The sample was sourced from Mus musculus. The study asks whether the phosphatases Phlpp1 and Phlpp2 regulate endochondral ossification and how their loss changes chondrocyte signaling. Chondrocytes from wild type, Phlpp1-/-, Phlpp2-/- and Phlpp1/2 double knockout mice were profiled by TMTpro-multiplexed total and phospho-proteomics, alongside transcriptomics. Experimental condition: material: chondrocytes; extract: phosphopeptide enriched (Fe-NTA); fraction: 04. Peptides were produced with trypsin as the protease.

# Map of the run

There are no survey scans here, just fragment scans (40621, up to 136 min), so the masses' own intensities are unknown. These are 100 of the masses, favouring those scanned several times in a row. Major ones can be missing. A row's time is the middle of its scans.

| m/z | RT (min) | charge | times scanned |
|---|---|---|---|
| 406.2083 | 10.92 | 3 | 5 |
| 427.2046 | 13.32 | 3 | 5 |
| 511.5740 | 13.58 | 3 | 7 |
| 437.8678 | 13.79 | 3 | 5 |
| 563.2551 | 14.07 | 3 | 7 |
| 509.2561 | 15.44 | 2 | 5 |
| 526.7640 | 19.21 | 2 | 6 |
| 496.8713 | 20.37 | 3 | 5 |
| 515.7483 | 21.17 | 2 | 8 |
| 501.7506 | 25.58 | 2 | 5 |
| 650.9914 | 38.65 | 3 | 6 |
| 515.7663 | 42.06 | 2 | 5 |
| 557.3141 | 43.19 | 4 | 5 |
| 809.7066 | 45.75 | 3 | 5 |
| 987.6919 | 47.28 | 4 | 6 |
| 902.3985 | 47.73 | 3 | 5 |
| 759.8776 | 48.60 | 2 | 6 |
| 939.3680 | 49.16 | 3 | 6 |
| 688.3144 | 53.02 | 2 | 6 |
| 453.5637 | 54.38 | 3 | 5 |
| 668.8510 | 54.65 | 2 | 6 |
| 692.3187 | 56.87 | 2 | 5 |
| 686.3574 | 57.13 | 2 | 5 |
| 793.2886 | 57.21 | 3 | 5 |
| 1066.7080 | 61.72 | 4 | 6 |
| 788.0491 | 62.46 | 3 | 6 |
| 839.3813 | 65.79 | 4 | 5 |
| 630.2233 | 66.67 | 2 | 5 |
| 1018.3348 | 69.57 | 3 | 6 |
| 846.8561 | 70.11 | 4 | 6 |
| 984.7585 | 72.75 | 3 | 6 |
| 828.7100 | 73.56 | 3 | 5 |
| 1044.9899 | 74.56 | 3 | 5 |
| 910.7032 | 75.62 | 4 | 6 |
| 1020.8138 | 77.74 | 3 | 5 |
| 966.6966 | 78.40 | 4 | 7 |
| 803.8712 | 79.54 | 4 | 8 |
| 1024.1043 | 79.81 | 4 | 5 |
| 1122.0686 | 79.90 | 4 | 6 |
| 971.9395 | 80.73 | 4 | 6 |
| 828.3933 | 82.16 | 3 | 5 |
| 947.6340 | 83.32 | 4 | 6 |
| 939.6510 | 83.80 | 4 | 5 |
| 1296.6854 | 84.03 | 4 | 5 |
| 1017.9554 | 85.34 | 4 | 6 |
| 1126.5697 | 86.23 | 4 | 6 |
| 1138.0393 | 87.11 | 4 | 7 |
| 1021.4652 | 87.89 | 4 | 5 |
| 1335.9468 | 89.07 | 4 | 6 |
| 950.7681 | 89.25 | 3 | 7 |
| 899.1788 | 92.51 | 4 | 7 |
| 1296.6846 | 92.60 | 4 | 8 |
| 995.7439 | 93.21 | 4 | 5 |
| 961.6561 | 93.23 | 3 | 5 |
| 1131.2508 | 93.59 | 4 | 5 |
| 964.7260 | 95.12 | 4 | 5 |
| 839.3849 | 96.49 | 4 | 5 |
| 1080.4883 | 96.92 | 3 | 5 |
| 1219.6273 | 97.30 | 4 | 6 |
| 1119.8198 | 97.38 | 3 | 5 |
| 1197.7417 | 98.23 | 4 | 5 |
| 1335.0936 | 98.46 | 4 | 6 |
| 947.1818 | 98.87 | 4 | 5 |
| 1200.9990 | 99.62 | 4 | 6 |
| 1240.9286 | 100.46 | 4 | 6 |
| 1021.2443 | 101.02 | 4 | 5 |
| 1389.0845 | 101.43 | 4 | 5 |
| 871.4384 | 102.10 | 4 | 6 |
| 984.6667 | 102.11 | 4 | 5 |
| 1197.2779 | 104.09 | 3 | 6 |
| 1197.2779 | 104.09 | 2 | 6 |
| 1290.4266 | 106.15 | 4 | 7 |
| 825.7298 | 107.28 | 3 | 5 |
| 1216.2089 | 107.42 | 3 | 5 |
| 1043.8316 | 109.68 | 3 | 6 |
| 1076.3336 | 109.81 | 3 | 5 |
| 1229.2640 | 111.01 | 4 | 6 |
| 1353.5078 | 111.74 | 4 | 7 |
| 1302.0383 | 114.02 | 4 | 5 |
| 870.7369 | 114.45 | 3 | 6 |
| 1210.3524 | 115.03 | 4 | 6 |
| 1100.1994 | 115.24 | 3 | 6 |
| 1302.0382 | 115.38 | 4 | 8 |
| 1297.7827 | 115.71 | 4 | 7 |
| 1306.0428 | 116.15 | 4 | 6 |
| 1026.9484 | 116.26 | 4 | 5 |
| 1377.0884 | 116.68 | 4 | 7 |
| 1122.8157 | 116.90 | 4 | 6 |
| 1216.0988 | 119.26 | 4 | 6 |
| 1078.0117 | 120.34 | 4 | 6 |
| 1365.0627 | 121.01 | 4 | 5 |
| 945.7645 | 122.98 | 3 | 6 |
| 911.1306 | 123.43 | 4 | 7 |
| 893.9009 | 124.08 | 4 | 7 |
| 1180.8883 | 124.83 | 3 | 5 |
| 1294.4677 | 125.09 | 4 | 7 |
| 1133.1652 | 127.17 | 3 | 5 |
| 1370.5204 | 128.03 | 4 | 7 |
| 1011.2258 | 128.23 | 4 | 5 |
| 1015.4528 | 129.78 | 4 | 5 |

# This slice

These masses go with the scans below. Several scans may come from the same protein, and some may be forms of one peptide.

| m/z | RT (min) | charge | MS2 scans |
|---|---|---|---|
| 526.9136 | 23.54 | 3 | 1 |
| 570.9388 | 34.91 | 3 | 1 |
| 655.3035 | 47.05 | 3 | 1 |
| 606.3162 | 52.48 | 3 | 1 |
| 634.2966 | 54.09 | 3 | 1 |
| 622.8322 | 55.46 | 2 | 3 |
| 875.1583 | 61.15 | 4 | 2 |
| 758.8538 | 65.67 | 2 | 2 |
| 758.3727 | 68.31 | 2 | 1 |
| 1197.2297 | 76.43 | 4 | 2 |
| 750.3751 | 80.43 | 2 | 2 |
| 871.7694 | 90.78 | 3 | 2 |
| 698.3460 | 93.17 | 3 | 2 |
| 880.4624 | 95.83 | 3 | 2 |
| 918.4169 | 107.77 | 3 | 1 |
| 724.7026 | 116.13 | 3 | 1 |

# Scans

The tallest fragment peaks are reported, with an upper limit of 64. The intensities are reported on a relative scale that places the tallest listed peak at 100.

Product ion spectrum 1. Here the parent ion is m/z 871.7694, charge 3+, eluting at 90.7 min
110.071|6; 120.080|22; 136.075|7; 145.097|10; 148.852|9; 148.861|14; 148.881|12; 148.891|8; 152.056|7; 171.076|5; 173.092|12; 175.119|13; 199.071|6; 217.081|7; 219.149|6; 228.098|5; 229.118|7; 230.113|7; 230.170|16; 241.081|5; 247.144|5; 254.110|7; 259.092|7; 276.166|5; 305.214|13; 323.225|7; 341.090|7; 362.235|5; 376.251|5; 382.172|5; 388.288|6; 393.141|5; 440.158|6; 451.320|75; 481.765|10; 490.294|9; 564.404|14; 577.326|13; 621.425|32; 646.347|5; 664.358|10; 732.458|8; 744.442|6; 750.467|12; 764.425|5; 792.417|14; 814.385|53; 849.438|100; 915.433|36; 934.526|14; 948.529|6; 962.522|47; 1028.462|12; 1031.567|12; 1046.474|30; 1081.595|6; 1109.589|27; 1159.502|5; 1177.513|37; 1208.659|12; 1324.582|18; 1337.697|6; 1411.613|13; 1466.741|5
Explained peaks:
451.320  y1
564.404  y2
621.425  y3
750.467  y4
362.235  b1
490.294  b2
577.326  b3
664.358  b4
792.417  b5
849.438  b6
962.522  b7
1109.589  b8
1208.659  b9
1337.697  b10
1466.741  b11
732.458  y4-H2O
948.529  y6-H3PO4
646.347  b4-H2O
764.425  a5
934.526  a7
1081.595  a8
219.149  int. FV-CO
229.118  int. VE
241.081  int. EE-H2O
247.144  int. FV
259.092  int. EE
120.080  imm F
305.214  cleaved tag
Candidate sequences:
#1 [+304.2071]-GQSSQGLFVEETS[+79.9663]EEGLK[+304.2071] (prob. 0.85)
#2 [+304.2071]-GQSSQGLFVEET[+79.9663]SEEGLK[+304.2071] (prob. 0.10)
Localization is not certain.

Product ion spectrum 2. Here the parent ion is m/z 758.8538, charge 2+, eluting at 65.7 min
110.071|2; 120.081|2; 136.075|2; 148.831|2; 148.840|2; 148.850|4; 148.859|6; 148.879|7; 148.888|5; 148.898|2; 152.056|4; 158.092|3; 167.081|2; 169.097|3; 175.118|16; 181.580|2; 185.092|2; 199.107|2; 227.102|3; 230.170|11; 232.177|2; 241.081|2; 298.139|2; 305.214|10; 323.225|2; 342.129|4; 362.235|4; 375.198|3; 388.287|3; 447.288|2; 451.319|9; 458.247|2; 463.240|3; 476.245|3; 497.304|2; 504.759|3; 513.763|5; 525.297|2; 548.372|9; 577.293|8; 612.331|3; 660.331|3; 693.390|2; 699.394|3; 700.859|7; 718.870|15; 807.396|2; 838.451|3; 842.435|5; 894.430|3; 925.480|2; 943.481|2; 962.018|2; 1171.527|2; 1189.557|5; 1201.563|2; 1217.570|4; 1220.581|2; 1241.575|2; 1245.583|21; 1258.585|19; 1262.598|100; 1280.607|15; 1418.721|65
Explained peaks:
175.118  y1
375.198  y3
476.245  y4
577.293  y5
362.235  b1
525.297  b2
612.331  b3
158.092  y1-NH3
660.331  y6-H3PO4
807.396  y7-H3PO4
894.430  y8-H3PO4
842.435  b5-H3PO4
943.481  b6-H3PO4
497.304  a2
120.081  imm F
136.075  imm Y
305.214  cleaved tag
Candidate sequences:
#1 [+304.2071]-GYSFT[+79.9663]TTAER (prob. 0.90)

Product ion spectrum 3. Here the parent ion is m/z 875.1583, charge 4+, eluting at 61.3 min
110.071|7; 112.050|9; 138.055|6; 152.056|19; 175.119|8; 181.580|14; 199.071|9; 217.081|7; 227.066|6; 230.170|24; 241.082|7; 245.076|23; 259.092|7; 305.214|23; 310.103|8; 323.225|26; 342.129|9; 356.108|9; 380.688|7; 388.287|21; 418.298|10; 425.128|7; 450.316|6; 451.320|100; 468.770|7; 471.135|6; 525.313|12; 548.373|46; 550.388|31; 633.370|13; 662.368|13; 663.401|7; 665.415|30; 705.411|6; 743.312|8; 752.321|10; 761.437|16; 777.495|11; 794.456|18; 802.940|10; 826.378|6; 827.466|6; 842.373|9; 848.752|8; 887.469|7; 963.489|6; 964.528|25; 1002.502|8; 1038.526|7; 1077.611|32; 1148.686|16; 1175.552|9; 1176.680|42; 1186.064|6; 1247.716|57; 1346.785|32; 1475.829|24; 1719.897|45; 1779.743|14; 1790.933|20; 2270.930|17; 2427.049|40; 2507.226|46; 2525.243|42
Explained peaks:
451.320  y1
550.388  y2
665.415  y3
794.456  y4
1038.526  y6
827.466  b5
964.528  b6
1077.611  b7
1176.680  b8
1247.716  b9
1346.785  b10
1475.829  b11
802.940  b12^2
1719.897  b13
1790.933  b14
1148.686  a8
217.081  int. ED-CO
227.066  int. ED-H2O
241.082  int. EE-H2O
245.076  int. ED
259.092  int. EE
110.071  imm H
305.214  cleaved tag
Candidate sequences:
#1 [+304.2071]-HISGQHLVAVEEDAES[+79.9663]EDEDEEDVK[+304.2071] (prob. 0.98)

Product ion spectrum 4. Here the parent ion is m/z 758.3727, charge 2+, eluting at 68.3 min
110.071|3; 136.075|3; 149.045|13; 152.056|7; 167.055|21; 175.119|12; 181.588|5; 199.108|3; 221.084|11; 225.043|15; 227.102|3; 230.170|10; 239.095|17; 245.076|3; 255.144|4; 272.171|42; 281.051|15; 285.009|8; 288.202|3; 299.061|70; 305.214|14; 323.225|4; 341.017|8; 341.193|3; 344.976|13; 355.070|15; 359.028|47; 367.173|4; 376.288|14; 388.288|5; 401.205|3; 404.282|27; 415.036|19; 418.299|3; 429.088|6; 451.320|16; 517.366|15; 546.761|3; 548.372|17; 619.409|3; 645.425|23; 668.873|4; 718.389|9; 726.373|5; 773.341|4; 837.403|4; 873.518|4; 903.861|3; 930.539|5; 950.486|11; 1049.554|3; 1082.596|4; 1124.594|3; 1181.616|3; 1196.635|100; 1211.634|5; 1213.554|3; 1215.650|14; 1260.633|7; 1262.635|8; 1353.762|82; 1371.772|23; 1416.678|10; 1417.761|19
Explained peaks:
175.119  y1
272.171  y2
404.282  b1
517.366  b2
645.425  b3
873.518  b5
930.539  b6
255.144  y2-NH3
341.193  y3-H3PO4
773.341  y7-H3PO4
376.288  a1
726.373  p-CH4SO^2
305.214  cleaved tag
Candidate sequences:
#1 [+304.2071]-VIQPMGM[+15.9949]S[+79.9663]PR (prob. 0.99)

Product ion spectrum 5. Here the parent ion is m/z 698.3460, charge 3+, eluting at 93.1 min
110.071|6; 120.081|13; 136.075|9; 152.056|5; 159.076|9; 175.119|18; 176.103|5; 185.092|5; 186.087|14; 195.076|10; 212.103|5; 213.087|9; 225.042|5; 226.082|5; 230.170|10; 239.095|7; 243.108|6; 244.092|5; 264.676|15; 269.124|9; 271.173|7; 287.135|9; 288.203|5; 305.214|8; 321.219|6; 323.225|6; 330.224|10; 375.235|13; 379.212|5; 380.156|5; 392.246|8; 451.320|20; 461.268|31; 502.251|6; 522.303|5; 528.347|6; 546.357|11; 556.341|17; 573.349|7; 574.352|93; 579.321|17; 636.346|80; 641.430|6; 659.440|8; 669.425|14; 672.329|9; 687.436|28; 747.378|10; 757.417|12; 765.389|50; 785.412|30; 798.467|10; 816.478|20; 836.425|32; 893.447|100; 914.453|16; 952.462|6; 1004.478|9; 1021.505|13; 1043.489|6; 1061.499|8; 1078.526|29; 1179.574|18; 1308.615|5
Explained peaks:
175.119  y1
288.203  y2
375.235  y3
522.303  y4
579.321  y5
636.346  y6
765.389  y7
836.425  y8
893.447  y9
1021.505  y10
1078.526  y11
1179.574  y12
1308.615  y13
392.246  b1
672.329  b3
785.412  b4
914.453  b5
271.173  y2-NH3
747.378  y7-H2O
1004.478  y10-NH3
502.251  y10-H2O^2
1061.499  y11-NH3
461.268  b2-H3PO4
574.352  b3-H3PO4
687.436  b4-H3PO4
816.478  b5-H3PO4
757.417  a4
159.076  int. TG
186.087  int. GQ
226.082  int. EGG-H2O
243.108  int. GQG
244.092  int. EGG
269.124  int. TGQ-H2O
287.135  int. TGQ
120.081  imm F
305.214  cleaved tag
Candidate sequences:
#1 [+304.2071]-SS[+79.9663]LIETGQGAEGGFSLR (prob. 0.95)

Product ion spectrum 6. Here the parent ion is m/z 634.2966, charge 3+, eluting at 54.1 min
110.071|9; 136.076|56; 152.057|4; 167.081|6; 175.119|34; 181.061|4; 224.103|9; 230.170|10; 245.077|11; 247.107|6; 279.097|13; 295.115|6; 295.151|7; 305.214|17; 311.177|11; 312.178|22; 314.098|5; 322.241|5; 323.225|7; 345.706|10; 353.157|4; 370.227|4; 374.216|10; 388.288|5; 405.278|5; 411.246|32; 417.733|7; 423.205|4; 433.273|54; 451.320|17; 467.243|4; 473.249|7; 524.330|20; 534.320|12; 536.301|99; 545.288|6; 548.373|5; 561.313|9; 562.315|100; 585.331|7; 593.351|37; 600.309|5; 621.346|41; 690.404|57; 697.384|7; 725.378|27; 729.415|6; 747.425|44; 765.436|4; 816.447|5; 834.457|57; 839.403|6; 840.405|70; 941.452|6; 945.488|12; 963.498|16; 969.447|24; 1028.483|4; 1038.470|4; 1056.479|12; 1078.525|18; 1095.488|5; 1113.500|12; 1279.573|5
Explained peaks:
175.119  y1
312.178  y2
411.246  y3
524.330  y4
423.205  y7^2
433.273  b1
562.315  b2
725.378  b3
840.405  b4
969.447  b5
1056.479  b6
1113.500  b7
295.151  y2-NH3
593.351  y5-H3PO4
690.404  y6-H3PO4
345.706  y6-H3PO4^2
747.425  y7-H3PO4
374.216  y7-H3PO4^2
834.457  y8-H3PO4
417.733  y8-H3PO4^2
963.498  y9-H3PO4
1078.525  y10-H3PO4
545.288  b2-NH3
1038.470  b6-H2O
1095.488  b7-H2O
1279.573  b9-H3PO4
405.278  a1
534.320  a2
697.384  a3
941.452  a5
1028.483  a6
245.077  int. DE
279.097  int. YD
110.071  imm H
136.076  imm Y
305.214  cleaved tag
Candidate sequences:
#1 [+304.2071]-QEYDESGPS[+79.9663]IVHR (prob. 0.99)

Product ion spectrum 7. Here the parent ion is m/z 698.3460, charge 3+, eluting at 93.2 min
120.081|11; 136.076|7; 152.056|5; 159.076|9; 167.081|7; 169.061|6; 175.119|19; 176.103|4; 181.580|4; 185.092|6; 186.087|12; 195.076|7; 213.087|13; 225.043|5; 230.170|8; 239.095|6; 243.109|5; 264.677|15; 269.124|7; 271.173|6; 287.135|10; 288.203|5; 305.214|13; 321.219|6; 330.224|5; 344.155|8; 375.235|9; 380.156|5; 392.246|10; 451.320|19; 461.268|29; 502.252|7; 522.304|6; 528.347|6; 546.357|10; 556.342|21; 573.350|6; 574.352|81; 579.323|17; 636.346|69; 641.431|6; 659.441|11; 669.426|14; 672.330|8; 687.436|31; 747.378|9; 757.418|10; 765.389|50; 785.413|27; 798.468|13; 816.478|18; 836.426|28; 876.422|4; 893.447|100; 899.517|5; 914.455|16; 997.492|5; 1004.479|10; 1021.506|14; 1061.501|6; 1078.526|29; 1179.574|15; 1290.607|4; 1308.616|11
Same precursor as scan 5 and at about the same time. Recurring here: that scan's y6, y7, y8, y9, y10, y11, y12 and y13.
Explained peaks:
175.119  y1
288.203  y2
375.235  y3
522.304  y4
579.323  y5
636.346  y6
765.389  y7
836.426  y8
893.447  y9
1021.506  y10
1078.526  y11
1179.574  y12
1308.616  y13
392.246  b1
672.330  b3
785.413  b4
914.455  b5
271.173  y2-NH3
747.378  y7-H2O
876.422  y9-NH3
1004.479  y10-NH3
502.252  y10-H2O^2
1061.501  y11-NH3
1290.607  y13-H2O
461.268  b2-H3PO4
574.352  b3-H3PO4
687.436  b4-H3PO4
816.478  b5-H3PO4
997.492  b6-H2O
757.418  a4
159.076  int. TG
186.087  int. GQ
243.109  int. GQG
269.124  int. TGQ-H2O
287.135  int. TGQ
344.155  int. TGQG
120.081  imm F
305.214  cleaved tag
Candidate sequences:
#1 [+304.2071]-SS[+79.9663]LIETGQGAEGGFSLR (prob. 0.95)

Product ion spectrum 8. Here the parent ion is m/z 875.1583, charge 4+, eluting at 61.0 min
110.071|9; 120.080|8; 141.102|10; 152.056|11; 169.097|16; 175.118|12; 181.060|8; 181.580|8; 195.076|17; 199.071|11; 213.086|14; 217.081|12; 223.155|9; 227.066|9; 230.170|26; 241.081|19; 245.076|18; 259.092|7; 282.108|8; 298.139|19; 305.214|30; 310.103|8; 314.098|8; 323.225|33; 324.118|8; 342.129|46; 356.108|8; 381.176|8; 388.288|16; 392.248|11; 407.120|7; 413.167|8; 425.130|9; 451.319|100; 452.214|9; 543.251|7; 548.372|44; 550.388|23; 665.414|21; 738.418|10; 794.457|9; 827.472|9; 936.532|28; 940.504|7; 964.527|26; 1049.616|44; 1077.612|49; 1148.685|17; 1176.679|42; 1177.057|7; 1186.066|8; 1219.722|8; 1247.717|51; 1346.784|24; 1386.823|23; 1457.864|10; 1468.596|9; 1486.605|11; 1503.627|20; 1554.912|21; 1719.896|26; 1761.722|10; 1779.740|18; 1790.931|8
Same precursor as scan 3 and at about the same time. The peaks in common include scan 3's b9, b10, b13, b14, y1, y2, y3 and y4.
Explained peaks:
451.319  y1
550.388  y2
665.414  y3
794.457  y4
827.472  b5
964.527  b6
1077.612  b7
1176.679  b8
1247.717  b9
1346.784  b10
738.418  b11^2
1719.896  b13
1790.931  b14
936.532  a6
1049.616  a7
1148.685  a8
1219.722  a9
110.071  imm H
305.214  cleaved tag
Candidate sequences:
#1 [+304.2071]-HISGQHLVAVEEDAES[+79.9663]EDEDEEDVK[+304.2071] (prob. 0.99)

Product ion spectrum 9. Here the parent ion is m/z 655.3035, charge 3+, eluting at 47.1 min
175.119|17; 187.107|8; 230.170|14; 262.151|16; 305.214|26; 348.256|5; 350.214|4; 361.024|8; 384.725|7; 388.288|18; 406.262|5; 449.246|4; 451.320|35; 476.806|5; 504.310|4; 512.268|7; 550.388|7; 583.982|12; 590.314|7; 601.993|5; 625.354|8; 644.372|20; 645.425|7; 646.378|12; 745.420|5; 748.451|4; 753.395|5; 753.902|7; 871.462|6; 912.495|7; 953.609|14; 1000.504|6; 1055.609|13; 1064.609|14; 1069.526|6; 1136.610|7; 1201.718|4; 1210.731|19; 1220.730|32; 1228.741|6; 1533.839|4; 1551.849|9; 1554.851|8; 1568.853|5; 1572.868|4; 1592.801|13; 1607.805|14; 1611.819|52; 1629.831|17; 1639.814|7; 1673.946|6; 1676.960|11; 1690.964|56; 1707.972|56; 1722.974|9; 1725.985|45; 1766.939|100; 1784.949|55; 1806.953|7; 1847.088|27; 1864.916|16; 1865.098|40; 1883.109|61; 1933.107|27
Explained peaks:
175.119  y1
262.151  y2
745.420  y6
350.214  b3^2
871.462  y8-H3PO4
1000.504  y9-H3PO4
384.725  b4-H3PO4^2
449.246  b5-H3PO4^2
305.214  cleaved tag
Candidate sequences:
#1 [+304.2071]-RTHS[+79.9663]EGS[+79.9663]LLQESR (prob. 0.90)

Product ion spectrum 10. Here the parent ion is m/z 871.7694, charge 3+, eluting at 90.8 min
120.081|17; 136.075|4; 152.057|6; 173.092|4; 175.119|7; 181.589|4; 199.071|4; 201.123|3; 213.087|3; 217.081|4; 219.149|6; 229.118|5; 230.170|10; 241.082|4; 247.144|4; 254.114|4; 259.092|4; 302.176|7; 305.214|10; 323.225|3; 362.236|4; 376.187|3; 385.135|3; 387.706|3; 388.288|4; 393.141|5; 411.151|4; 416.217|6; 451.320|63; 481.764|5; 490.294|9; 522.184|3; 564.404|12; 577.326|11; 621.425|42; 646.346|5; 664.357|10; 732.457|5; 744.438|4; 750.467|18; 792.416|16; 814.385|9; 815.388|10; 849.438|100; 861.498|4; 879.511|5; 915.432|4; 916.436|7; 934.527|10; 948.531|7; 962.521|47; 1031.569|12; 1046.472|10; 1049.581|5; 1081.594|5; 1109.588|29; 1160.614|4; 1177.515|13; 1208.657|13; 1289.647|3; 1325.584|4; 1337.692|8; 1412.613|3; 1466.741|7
Same precursor as scan 1 and at about the same time. Shared peaks include that scan's b8, b9, b10, b11, y1, y2, y3 and y4.
Explained peaks:
451.320  y1
564.404  y2
621.425  y3
750.467  y4
879.511  y5
362.236  b1
490.294  b2
577.326  b3
664.357  b4
792.416  b5
849.438  b6
962.521  b7
1109.588  b8
1208.657  b9
1337.692  b10
1466.741  b11
732.457  y4-H2O
861.498  y5-H2O
948.531  y6-H3PO4
1049.581  y7-H3PO4
646.346  b4-H2O
934.527  a7
1081.594  a8
201.123  int. VE-CO
219.149  int. FV-CO
229.118  int. VE
241.082  int. EE-H2O
247.144  int. FV
259.092  int. EE
376.187  int. FVE
120.081  imm F
305.214  cleaved tag
Candidate sequences:
#1 [+304.2071]-GQSSQGLFVEETS[+79.9663]EEGLK[+304.2071] (prob. 0.90)
#2 [+304.2071]-GQSSQGLFVEET[+79.9663]SEEGLK[+304.2071] (prob. 0.05)
Localization is not certain.

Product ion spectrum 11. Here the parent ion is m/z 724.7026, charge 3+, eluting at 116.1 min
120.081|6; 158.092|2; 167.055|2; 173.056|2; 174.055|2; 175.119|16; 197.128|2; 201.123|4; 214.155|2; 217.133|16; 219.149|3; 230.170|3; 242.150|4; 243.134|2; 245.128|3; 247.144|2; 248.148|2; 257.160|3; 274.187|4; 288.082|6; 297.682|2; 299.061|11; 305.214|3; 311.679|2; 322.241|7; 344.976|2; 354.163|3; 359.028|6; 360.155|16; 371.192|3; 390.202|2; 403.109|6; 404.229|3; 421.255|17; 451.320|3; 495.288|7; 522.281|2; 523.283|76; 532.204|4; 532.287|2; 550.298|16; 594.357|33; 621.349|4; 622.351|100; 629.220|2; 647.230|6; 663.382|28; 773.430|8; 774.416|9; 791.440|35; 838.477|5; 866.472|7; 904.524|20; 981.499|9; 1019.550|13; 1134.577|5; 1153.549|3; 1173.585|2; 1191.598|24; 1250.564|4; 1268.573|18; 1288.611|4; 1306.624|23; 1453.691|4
Explained peaks:
175.119  y1
274.187  y2
421.255  y3
550.298  y4
663.382  y5
791.440  y6
904.524  y7
1019.550  y8
1134.577  y9
1191.598  y10
1306.624  y11
1453.691  y12
523.283  b1
622.351  b2
866.472  b4
981.499  b5
1153.549  b7
1268.573  b8
158.092  y1-NH3
257.160  y2-NH3
404.229  y3-NH3
532.287  y4-H2O
773.430  y6-H2O
774.416  y6-NH3
1173.585  y10-H2O
1288.611  y11-H2O
1250.564  b8-H2O
495.288  a1
594.357  a2
838.477  a4
173.056  int. DG
197.128  int. VP
214.155  int. IQ-CO
217.133  int. PF-CO
219.149  int. FV-CO
242.150  int. IQ
243.134  int. LE
245.128  int. PF
247.144  int. FV
288.082  int. DGD
360.155  int. PFD
371.192  int. QLE
390.202  int. LEF
403.109  int. DGDD
532.204  int. PFDGD
647.230  int. PFDGDD
120.081  imm F
305.214  cleaved tag
Candidate sequences:
#1 [+304.2071]-W[+31.9898]VPFDGDDIQLEFVR (prob. 0.90)

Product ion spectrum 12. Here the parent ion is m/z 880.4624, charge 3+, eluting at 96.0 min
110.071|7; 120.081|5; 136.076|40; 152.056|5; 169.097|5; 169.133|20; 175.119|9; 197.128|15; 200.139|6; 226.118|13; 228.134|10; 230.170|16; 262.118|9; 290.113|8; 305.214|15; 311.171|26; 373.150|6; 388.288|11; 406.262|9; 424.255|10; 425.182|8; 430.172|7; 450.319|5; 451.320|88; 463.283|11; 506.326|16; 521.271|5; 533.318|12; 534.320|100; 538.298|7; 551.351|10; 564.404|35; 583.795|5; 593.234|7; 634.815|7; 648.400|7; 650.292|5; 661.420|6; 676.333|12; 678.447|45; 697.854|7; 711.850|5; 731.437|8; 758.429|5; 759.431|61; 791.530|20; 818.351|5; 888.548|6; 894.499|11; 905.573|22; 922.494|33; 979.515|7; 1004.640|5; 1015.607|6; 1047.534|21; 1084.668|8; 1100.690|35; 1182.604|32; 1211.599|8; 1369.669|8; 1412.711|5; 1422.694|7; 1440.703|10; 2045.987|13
Explained peaks:
451.320  y1
564.404  y2
678.447  y3
791.530  y4
905.573  y5
1004.640  y6
551.351  y7^2
406.262  b1
463.283  b2
534.320  b3
759.431  b5
922.494  b6
979.515  b7
661.420  y3-NH3
888.548  y5-NH3
1084.668  y7-NH3
1211.599  b9-H3PO4
1369.669  b11-H3PO4
1440.703  b12-H3PO4
506.326  a3
731.437  a5
894.499  a6
169.097  int. AP
169.133  int. PV-CO
197.128  int. PV
200.139  int. NL-CO
226.118  int. PQ
228.134  int. NL
311.171  int. PVN
424.255  int. PVNL
538.298  int. PVNLN
136.076  imm Y
305.214  cleaved tag
Candidate sequences:
#1 [+304.2071]-TGAPQYGS[+79.9663]YGTAPVNLNIK[+304.2071] (prob. 0.95)

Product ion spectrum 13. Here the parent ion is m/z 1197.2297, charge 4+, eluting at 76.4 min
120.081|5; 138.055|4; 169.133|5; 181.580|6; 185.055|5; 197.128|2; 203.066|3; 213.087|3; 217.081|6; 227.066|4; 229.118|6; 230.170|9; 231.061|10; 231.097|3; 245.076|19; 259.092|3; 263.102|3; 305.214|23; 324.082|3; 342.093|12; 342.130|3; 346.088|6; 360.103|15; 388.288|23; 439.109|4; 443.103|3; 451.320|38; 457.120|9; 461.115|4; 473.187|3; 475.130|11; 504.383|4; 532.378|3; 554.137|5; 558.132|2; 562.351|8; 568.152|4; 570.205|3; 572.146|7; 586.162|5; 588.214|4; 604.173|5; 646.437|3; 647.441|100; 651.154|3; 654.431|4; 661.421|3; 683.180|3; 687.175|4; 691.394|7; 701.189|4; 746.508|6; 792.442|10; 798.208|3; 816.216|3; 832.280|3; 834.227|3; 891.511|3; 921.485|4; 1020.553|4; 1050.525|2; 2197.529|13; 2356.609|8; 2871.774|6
Explained peaks:
451.320  y1
647.441  y3
746.508  y4
654.431  y6^2
1020.553  y12^2
229.118  b2
473.187  b4
588.214  b5
832.280  b7
532.378  y2-H2O
570.205  b5-H2O
342.093  int. DED-H2O
346.088  int. DDD
360.103  int. DED
461.115  int. DDDD
475.130  int. DEDD
661.421  int. EK[+304.2071]V
691.394  int. EEK[+304.2071]
792.442  int. TEEK[+304.2071]
120.081  imm F
305.214  cleaved tag
Candidate sequences:
#1 LDEDDEDDDEDDEDDEDDDDDDFDEEETEEK[+304.2071]VPVK[+304.2071] (prob. 0.90)

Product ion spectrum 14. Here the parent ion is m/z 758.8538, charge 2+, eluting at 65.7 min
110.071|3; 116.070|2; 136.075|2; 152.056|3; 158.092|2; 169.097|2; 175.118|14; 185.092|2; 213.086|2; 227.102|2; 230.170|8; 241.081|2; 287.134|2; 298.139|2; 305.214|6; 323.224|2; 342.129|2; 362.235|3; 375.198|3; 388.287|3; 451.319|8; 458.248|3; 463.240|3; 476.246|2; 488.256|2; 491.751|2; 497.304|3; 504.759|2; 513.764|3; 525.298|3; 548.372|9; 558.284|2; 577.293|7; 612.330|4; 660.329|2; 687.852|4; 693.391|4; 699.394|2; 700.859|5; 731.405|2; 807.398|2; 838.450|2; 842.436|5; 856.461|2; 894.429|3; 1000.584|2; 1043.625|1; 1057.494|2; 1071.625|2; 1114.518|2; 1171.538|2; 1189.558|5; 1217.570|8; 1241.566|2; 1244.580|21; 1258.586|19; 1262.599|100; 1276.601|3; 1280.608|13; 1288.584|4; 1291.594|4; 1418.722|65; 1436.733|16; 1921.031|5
Same precursor as scan 2 and at about the same time. Recurring here: that scan's b1, b2, b3, y1, y3, y4 and y5.
Explained peaks:
175.118  y1
375.198  y3
476.246  y4
577.293  y5
362.235  b1
525.298  b2
612.330  b3
158.092  y1-NH3
287.134  y2-NH3
660.329  y6-H3PO4
807.398  y7-H3PO4
894.429  y8-H3PO4
1057.494  y9-H3PO4
842.436  b5-H3PO4
497.304  a2
136.075  imm Y
305.214  cleaved tag
Candidate sequences:
#1 [+304.2071]-GYSFT[+79.9663]TTAER (prob. 0.90)

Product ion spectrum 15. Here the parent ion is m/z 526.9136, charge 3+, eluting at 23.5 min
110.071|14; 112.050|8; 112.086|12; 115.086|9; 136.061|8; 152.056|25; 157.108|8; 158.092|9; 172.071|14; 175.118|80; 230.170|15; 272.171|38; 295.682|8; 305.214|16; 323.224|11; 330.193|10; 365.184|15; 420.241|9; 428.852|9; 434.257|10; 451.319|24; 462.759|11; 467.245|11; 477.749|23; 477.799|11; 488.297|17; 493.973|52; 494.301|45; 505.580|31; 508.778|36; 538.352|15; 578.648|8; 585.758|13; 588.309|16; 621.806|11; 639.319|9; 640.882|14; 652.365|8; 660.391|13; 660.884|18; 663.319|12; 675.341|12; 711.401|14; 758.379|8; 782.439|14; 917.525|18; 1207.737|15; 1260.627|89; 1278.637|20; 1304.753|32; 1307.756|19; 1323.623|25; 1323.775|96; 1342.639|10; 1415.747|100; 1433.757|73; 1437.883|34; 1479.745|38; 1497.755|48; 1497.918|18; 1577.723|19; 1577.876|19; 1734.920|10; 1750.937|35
Explained peaks:
175.118  y1
588.309  y5
675.341  y6
434.257  b1
295.682  b2^2
157.108  y1-H2O
158.092  y1-NH3
758.379  y7-CH4SO
330.193  b3-H3PO4^2
505.580  p-CH4SO^3
112.086  imm R-NH3
305.214  cleaved tag
Candidate sequences:
#1 [+304.2071]-ERS[+79.9663]M[+15.9949]SENAVR (prob. 0.90)

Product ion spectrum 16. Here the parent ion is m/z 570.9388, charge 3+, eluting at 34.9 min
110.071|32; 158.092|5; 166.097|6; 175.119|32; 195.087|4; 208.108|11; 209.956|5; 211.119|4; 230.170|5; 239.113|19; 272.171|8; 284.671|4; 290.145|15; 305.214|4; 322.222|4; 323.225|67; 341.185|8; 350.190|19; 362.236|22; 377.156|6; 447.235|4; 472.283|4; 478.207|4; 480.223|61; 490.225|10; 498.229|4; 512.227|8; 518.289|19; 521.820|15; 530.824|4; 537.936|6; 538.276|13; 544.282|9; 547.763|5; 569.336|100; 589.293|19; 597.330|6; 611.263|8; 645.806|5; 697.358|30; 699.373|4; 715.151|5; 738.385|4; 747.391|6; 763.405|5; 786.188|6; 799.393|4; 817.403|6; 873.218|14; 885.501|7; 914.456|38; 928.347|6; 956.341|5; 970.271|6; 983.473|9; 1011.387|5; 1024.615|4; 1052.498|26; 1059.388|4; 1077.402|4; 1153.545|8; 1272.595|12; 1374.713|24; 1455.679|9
Explained peaks:
175.119  y1
290.145  y2
490.225  y4
589.293  y5
817.403  y7
914.456  y8
512.227  b6^2
158.092  y1-NH3
799.393  y7-H2O
983.473  y9-H3PO4
699.373  b4-H3PO4
350.190  b4-H3PO4^2
538.276  p-H3PO4^3
110.071  imm H
305.214  cleaved tag
Candidate sequences:
#1 [+304.2071]-HTSS[+79.9663]PEVVAEDR (prob. 0.85)
#2 [+304.2071]-HTS[+79.9663]SPEVVAEDR (prob. 0.10)
#3 [+304.2071]-HT[+79.9663]SSPEVVAEDR (prob. 0.05)
Localization is not certain.

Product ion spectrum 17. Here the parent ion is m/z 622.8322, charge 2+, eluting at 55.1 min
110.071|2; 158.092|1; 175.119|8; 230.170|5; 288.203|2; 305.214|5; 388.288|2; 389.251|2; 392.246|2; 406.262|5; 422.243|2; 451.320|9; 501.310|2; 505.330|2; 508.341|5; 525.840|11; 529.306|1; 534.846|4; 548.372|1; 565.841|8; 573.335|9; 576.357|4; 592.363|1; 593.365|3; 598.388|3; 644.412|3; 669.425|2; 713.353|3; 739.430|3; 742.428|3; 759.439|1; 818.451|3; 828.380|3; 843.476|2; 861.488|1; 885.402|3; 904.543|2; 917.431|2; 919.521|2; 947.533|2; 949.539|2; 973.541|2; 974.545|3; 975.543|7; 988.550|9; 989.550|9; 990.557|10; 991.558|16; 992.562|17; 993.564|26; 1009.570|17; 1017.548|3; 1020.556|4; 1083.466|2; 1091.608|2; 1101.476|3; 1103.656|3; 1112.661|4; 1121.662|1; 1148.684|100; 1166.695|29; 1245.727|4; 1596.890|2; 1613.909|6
Explained peaks:
175.119  y1
288.203  y2
389.251  y3
573.335  y5
406.262  b1
505.330  b2
158.092  y1-NH3
305.214  cleaved tag
Candidate sequences:
#1 [+304.2071]-TVS[+79.9663]PSTIR (prob. 0.80)
#2 [+304.2071]-TVSPS[+79.9663]TIR (prob. 0.10)
Localization is not certain.

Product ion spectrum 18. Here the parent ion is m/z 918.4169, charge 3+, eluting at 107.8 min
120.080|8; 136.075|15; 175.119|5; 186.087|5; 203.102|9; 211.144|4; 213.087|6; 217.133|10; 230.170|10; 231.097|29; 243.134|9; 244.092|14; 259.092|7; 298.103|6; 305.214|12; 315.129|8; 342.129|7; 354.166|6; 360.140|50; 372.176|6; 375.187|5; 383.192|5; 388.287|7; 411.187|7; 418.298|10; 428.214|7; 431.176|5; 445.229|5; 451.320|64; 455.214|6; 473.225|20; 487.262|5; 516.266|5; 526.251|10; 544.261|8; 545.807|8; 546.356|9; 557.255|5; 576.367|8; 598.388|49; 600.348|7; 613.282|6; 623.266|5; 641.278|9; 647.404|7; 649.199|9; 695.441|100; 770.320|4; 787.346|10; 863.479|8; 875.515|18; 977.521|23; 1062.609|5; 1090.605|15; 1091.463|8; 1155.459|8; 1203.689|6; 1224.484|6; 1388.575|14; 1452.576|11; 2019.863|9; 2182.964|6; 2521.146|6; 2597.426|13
Explained peaks:
175.119  y1
1155.459  y9
418.298  b1
546.356  b2
647.404  b3
863.479  b5
977.521  b6
1090.605  b7
1203.689  b8
1091.463  y9-CH4SO
1224.484  y10-H3PO4
1452.576  y12-H3PO4
1062.609  a7
120.080  imm F
305.214  cleaved tag
Candidate sequences:
#1 [+304.2071]-LQTTDNLLPMS[+79.9663]PEEFDEM[+15.9949]SR (prob. 0.90)

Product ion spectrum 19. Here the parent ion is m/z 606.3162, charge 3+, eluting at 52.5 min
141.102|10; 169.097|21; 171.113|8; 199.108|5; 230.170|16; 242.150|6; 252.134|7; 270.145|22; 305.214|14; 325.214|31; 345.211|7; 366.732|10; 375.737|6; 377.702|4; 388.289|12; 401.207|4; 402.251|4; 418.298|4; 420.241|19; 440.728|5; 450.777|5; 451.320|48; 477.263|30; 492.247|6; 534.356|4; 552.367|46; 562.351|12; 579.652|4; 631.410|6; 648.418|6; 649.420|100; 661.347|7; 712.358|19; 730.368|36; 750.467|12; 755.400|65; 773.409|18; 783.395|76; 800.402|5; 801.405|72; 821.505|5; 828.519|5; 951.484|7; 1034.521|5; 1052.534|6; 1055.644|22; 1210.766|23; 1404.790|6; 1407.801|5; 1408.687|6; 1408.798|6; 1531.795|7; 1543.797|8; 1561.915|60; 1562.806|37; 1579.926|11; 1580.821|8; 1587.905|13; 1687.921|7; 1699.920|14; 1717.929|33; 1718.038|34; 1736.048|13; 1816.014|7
Explained peaks:
451.320  y1
552.367  y2
649.420  y3
325.214  y3^2
750.467  y4
375.737  y4^2
821.505  y5
420.241  b1
477.263  b2
661.347  b4
534.356  y2-H2O
631.410  y3-H2O
366.732  y4-H2O^2
402.251  y5-H2O^2
450.777  y6-H2O^2
730.368  b5-H3PO4
801.405  b6-H3PO4
252.134  int. PAT-H2O
270.145  int. PAT
305.214  cleaved tag
Candidate sequences:
#1 [+304.2071]-DGPSS[+79.9663]APATPTK[+304.2071] (prob. 0.95)

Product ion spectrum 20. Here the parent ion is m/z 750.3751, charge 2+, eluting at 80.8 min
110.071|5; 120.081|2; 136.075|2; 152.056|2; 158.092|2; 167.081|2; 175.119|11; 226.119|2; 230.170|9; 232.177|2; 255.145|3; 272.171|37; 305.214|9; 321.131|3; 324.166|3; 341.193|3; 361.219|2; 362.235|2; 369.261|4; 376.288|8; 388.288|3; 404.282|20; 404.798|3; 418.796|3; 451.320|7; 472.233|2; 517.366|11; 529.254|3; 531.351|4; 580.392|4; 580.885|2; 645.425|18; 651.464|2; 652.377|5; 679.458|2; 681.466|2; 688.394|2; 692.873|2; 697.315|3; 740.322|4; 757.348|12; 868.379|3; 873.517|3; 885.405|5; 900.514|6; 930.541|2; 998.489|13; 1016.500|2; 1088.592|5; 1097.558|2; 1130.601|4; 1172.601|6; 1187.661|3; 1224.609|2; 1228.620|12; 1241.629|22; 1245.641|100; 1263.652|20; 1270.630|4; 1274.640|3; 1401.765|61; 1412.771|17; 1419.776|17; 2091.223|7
Against scan 4, the neutral mass is about 16.00 Da lighter. Recurring here: that scan's b1, b2, b3, b5, b6, y1 and y2.
Explained peaks:
175.119  y1
272.171  y2
404.282  b1
517.366  b2
645.425  b3
873.517  b5
930.541  b6
158.092  y1-NH3
255.145  y2-NH3
341.193  y3-H3PO4
472.233  y4-H3PO4
529.254  y5-H3PO4
757.348  y7-H3PO4
885.405  y8-H3PO4
998.489  y9-H3PO4
1130.601  b8-H3PO4
376.288  a1
305.214  cleaved tag
Candidate sequences:
#1 [+304.2071]-VIQPMGMS[+79.9663]PR (prob. 0.99)
Another precursor seems to contribute: [+304.2071]-K[+304.2071]VPQVSTPTLVEVSR (3+, m/z 750.12): y3 361.219, y8 900.514, y10 1088.592, y11 1187.661, y13 1412.771

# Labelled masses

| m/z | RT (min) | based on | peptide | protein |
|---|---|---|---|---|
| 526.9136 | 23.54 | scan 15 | [+304.2071]-ERS[+79.9663]M[+15.9949]SENAVR | Mff |
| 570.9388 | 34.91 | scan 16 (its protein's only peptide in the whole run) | [+304.2071]-HTSS[+79.9663]PEVVAEDR (site uncertain) | Ripor1 (rests on one peptide) |
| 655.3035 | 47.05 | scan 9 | [+304.2071]-RTHS[+79.9663]EGS[+79.9663]LLQESR | Rgs3 |
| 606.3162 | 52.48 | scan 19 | [+304.2071]-DGPSS[+79.9663]APATPTK[+304.2071] | Vcpip1 |
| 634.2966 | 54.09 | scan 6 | [+304.2071]-QEYDESGPS[+79.9663]IVHR | Actg1 (or a close relative) |
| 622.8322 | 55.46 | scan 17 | [+304.2071]-TVS[+79.9663]PSTIR (site uncertain) | Vcpip1 |
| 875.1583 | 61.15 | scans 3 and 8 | [+304.2071]-HISGQHLVAVEEDAES[+79.9663]EDEDEEDVK[+304.2071] | Npm1 |
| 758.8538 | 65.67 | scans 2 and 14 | [+304.2071]-GYSFT[+79.9663]TTAER | Actg1 (or a close relative) |
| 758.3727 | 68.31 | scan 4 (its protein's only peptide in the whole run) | [+304.2071]-VIQPMGM[+15.9949]S[+79.9663]PR | Ric8a (rests on one peptide) |
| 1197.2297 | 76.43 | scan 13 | LDEDDEDDDEDDEDDEDDDDDDFDEEETEEK[+304.2071]VPVK[+304.2071] | Npm1 |
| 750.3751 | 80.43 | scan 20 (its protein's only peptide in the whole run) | [+304.2071]-VIQPMGMS[+79.9663]PR | Ric8a (rests on one peptide) |
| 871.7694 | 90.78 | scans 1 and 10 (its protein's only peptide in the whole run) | [+304.2071]-GQSSQGLFVEETS[+79.9663]EEGLK[+304.2071] (site uncertain) | Uimc1 (rests on one peptide) |
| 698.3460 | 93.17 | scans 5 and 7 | [+304.2071]-SS[+79.9663]LIETGQGAEGGFSLR | Rgs3 |
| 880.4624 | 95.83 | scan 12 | [+304.2071]-TGAPQYGS[+79.9663]YGTAPVNLNIK[+304.2071] | Fip1l1 |
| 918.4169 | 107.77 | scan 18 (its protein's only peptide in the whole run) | [+304.2071]-LQTTDNLLPMS[+79.9663]PEEFDEM[+15.9949]SR | Stat1 (rests on one peptide) |
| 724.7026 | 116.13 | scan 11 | [+304.2071]-W[+31.9898]VPFDGDDIQLEFVR | Ddost |

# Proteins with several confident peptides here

- Scans 2, 6 and 14: 2 peptides of Actin, cytoplasmic 2 (Actg1, P63260). These scans cover residues 197-206 and 360-372 of its 375 residues. Each could also come from a close relative.
- Scans 3, 8 and 13: 2 peptides of Nucleophosmin (Npm1, Q61937). These scans cover residues 110-134 and 158-192 of its 292 residues.
- Scans 5, 7 and 9: 2 peptides of Regulator of G-protein signaling 3 (Rgs3, Q9DC04). These scans cover residues 685-701 and 709-721 of its 966 residues.
- Scans 17 and 19: 2 peptides of Deubiquitinating protein VCPIP1 (Vcpip1, Q8CDG3). These scans cover residues 744-763 of its 1220 residues.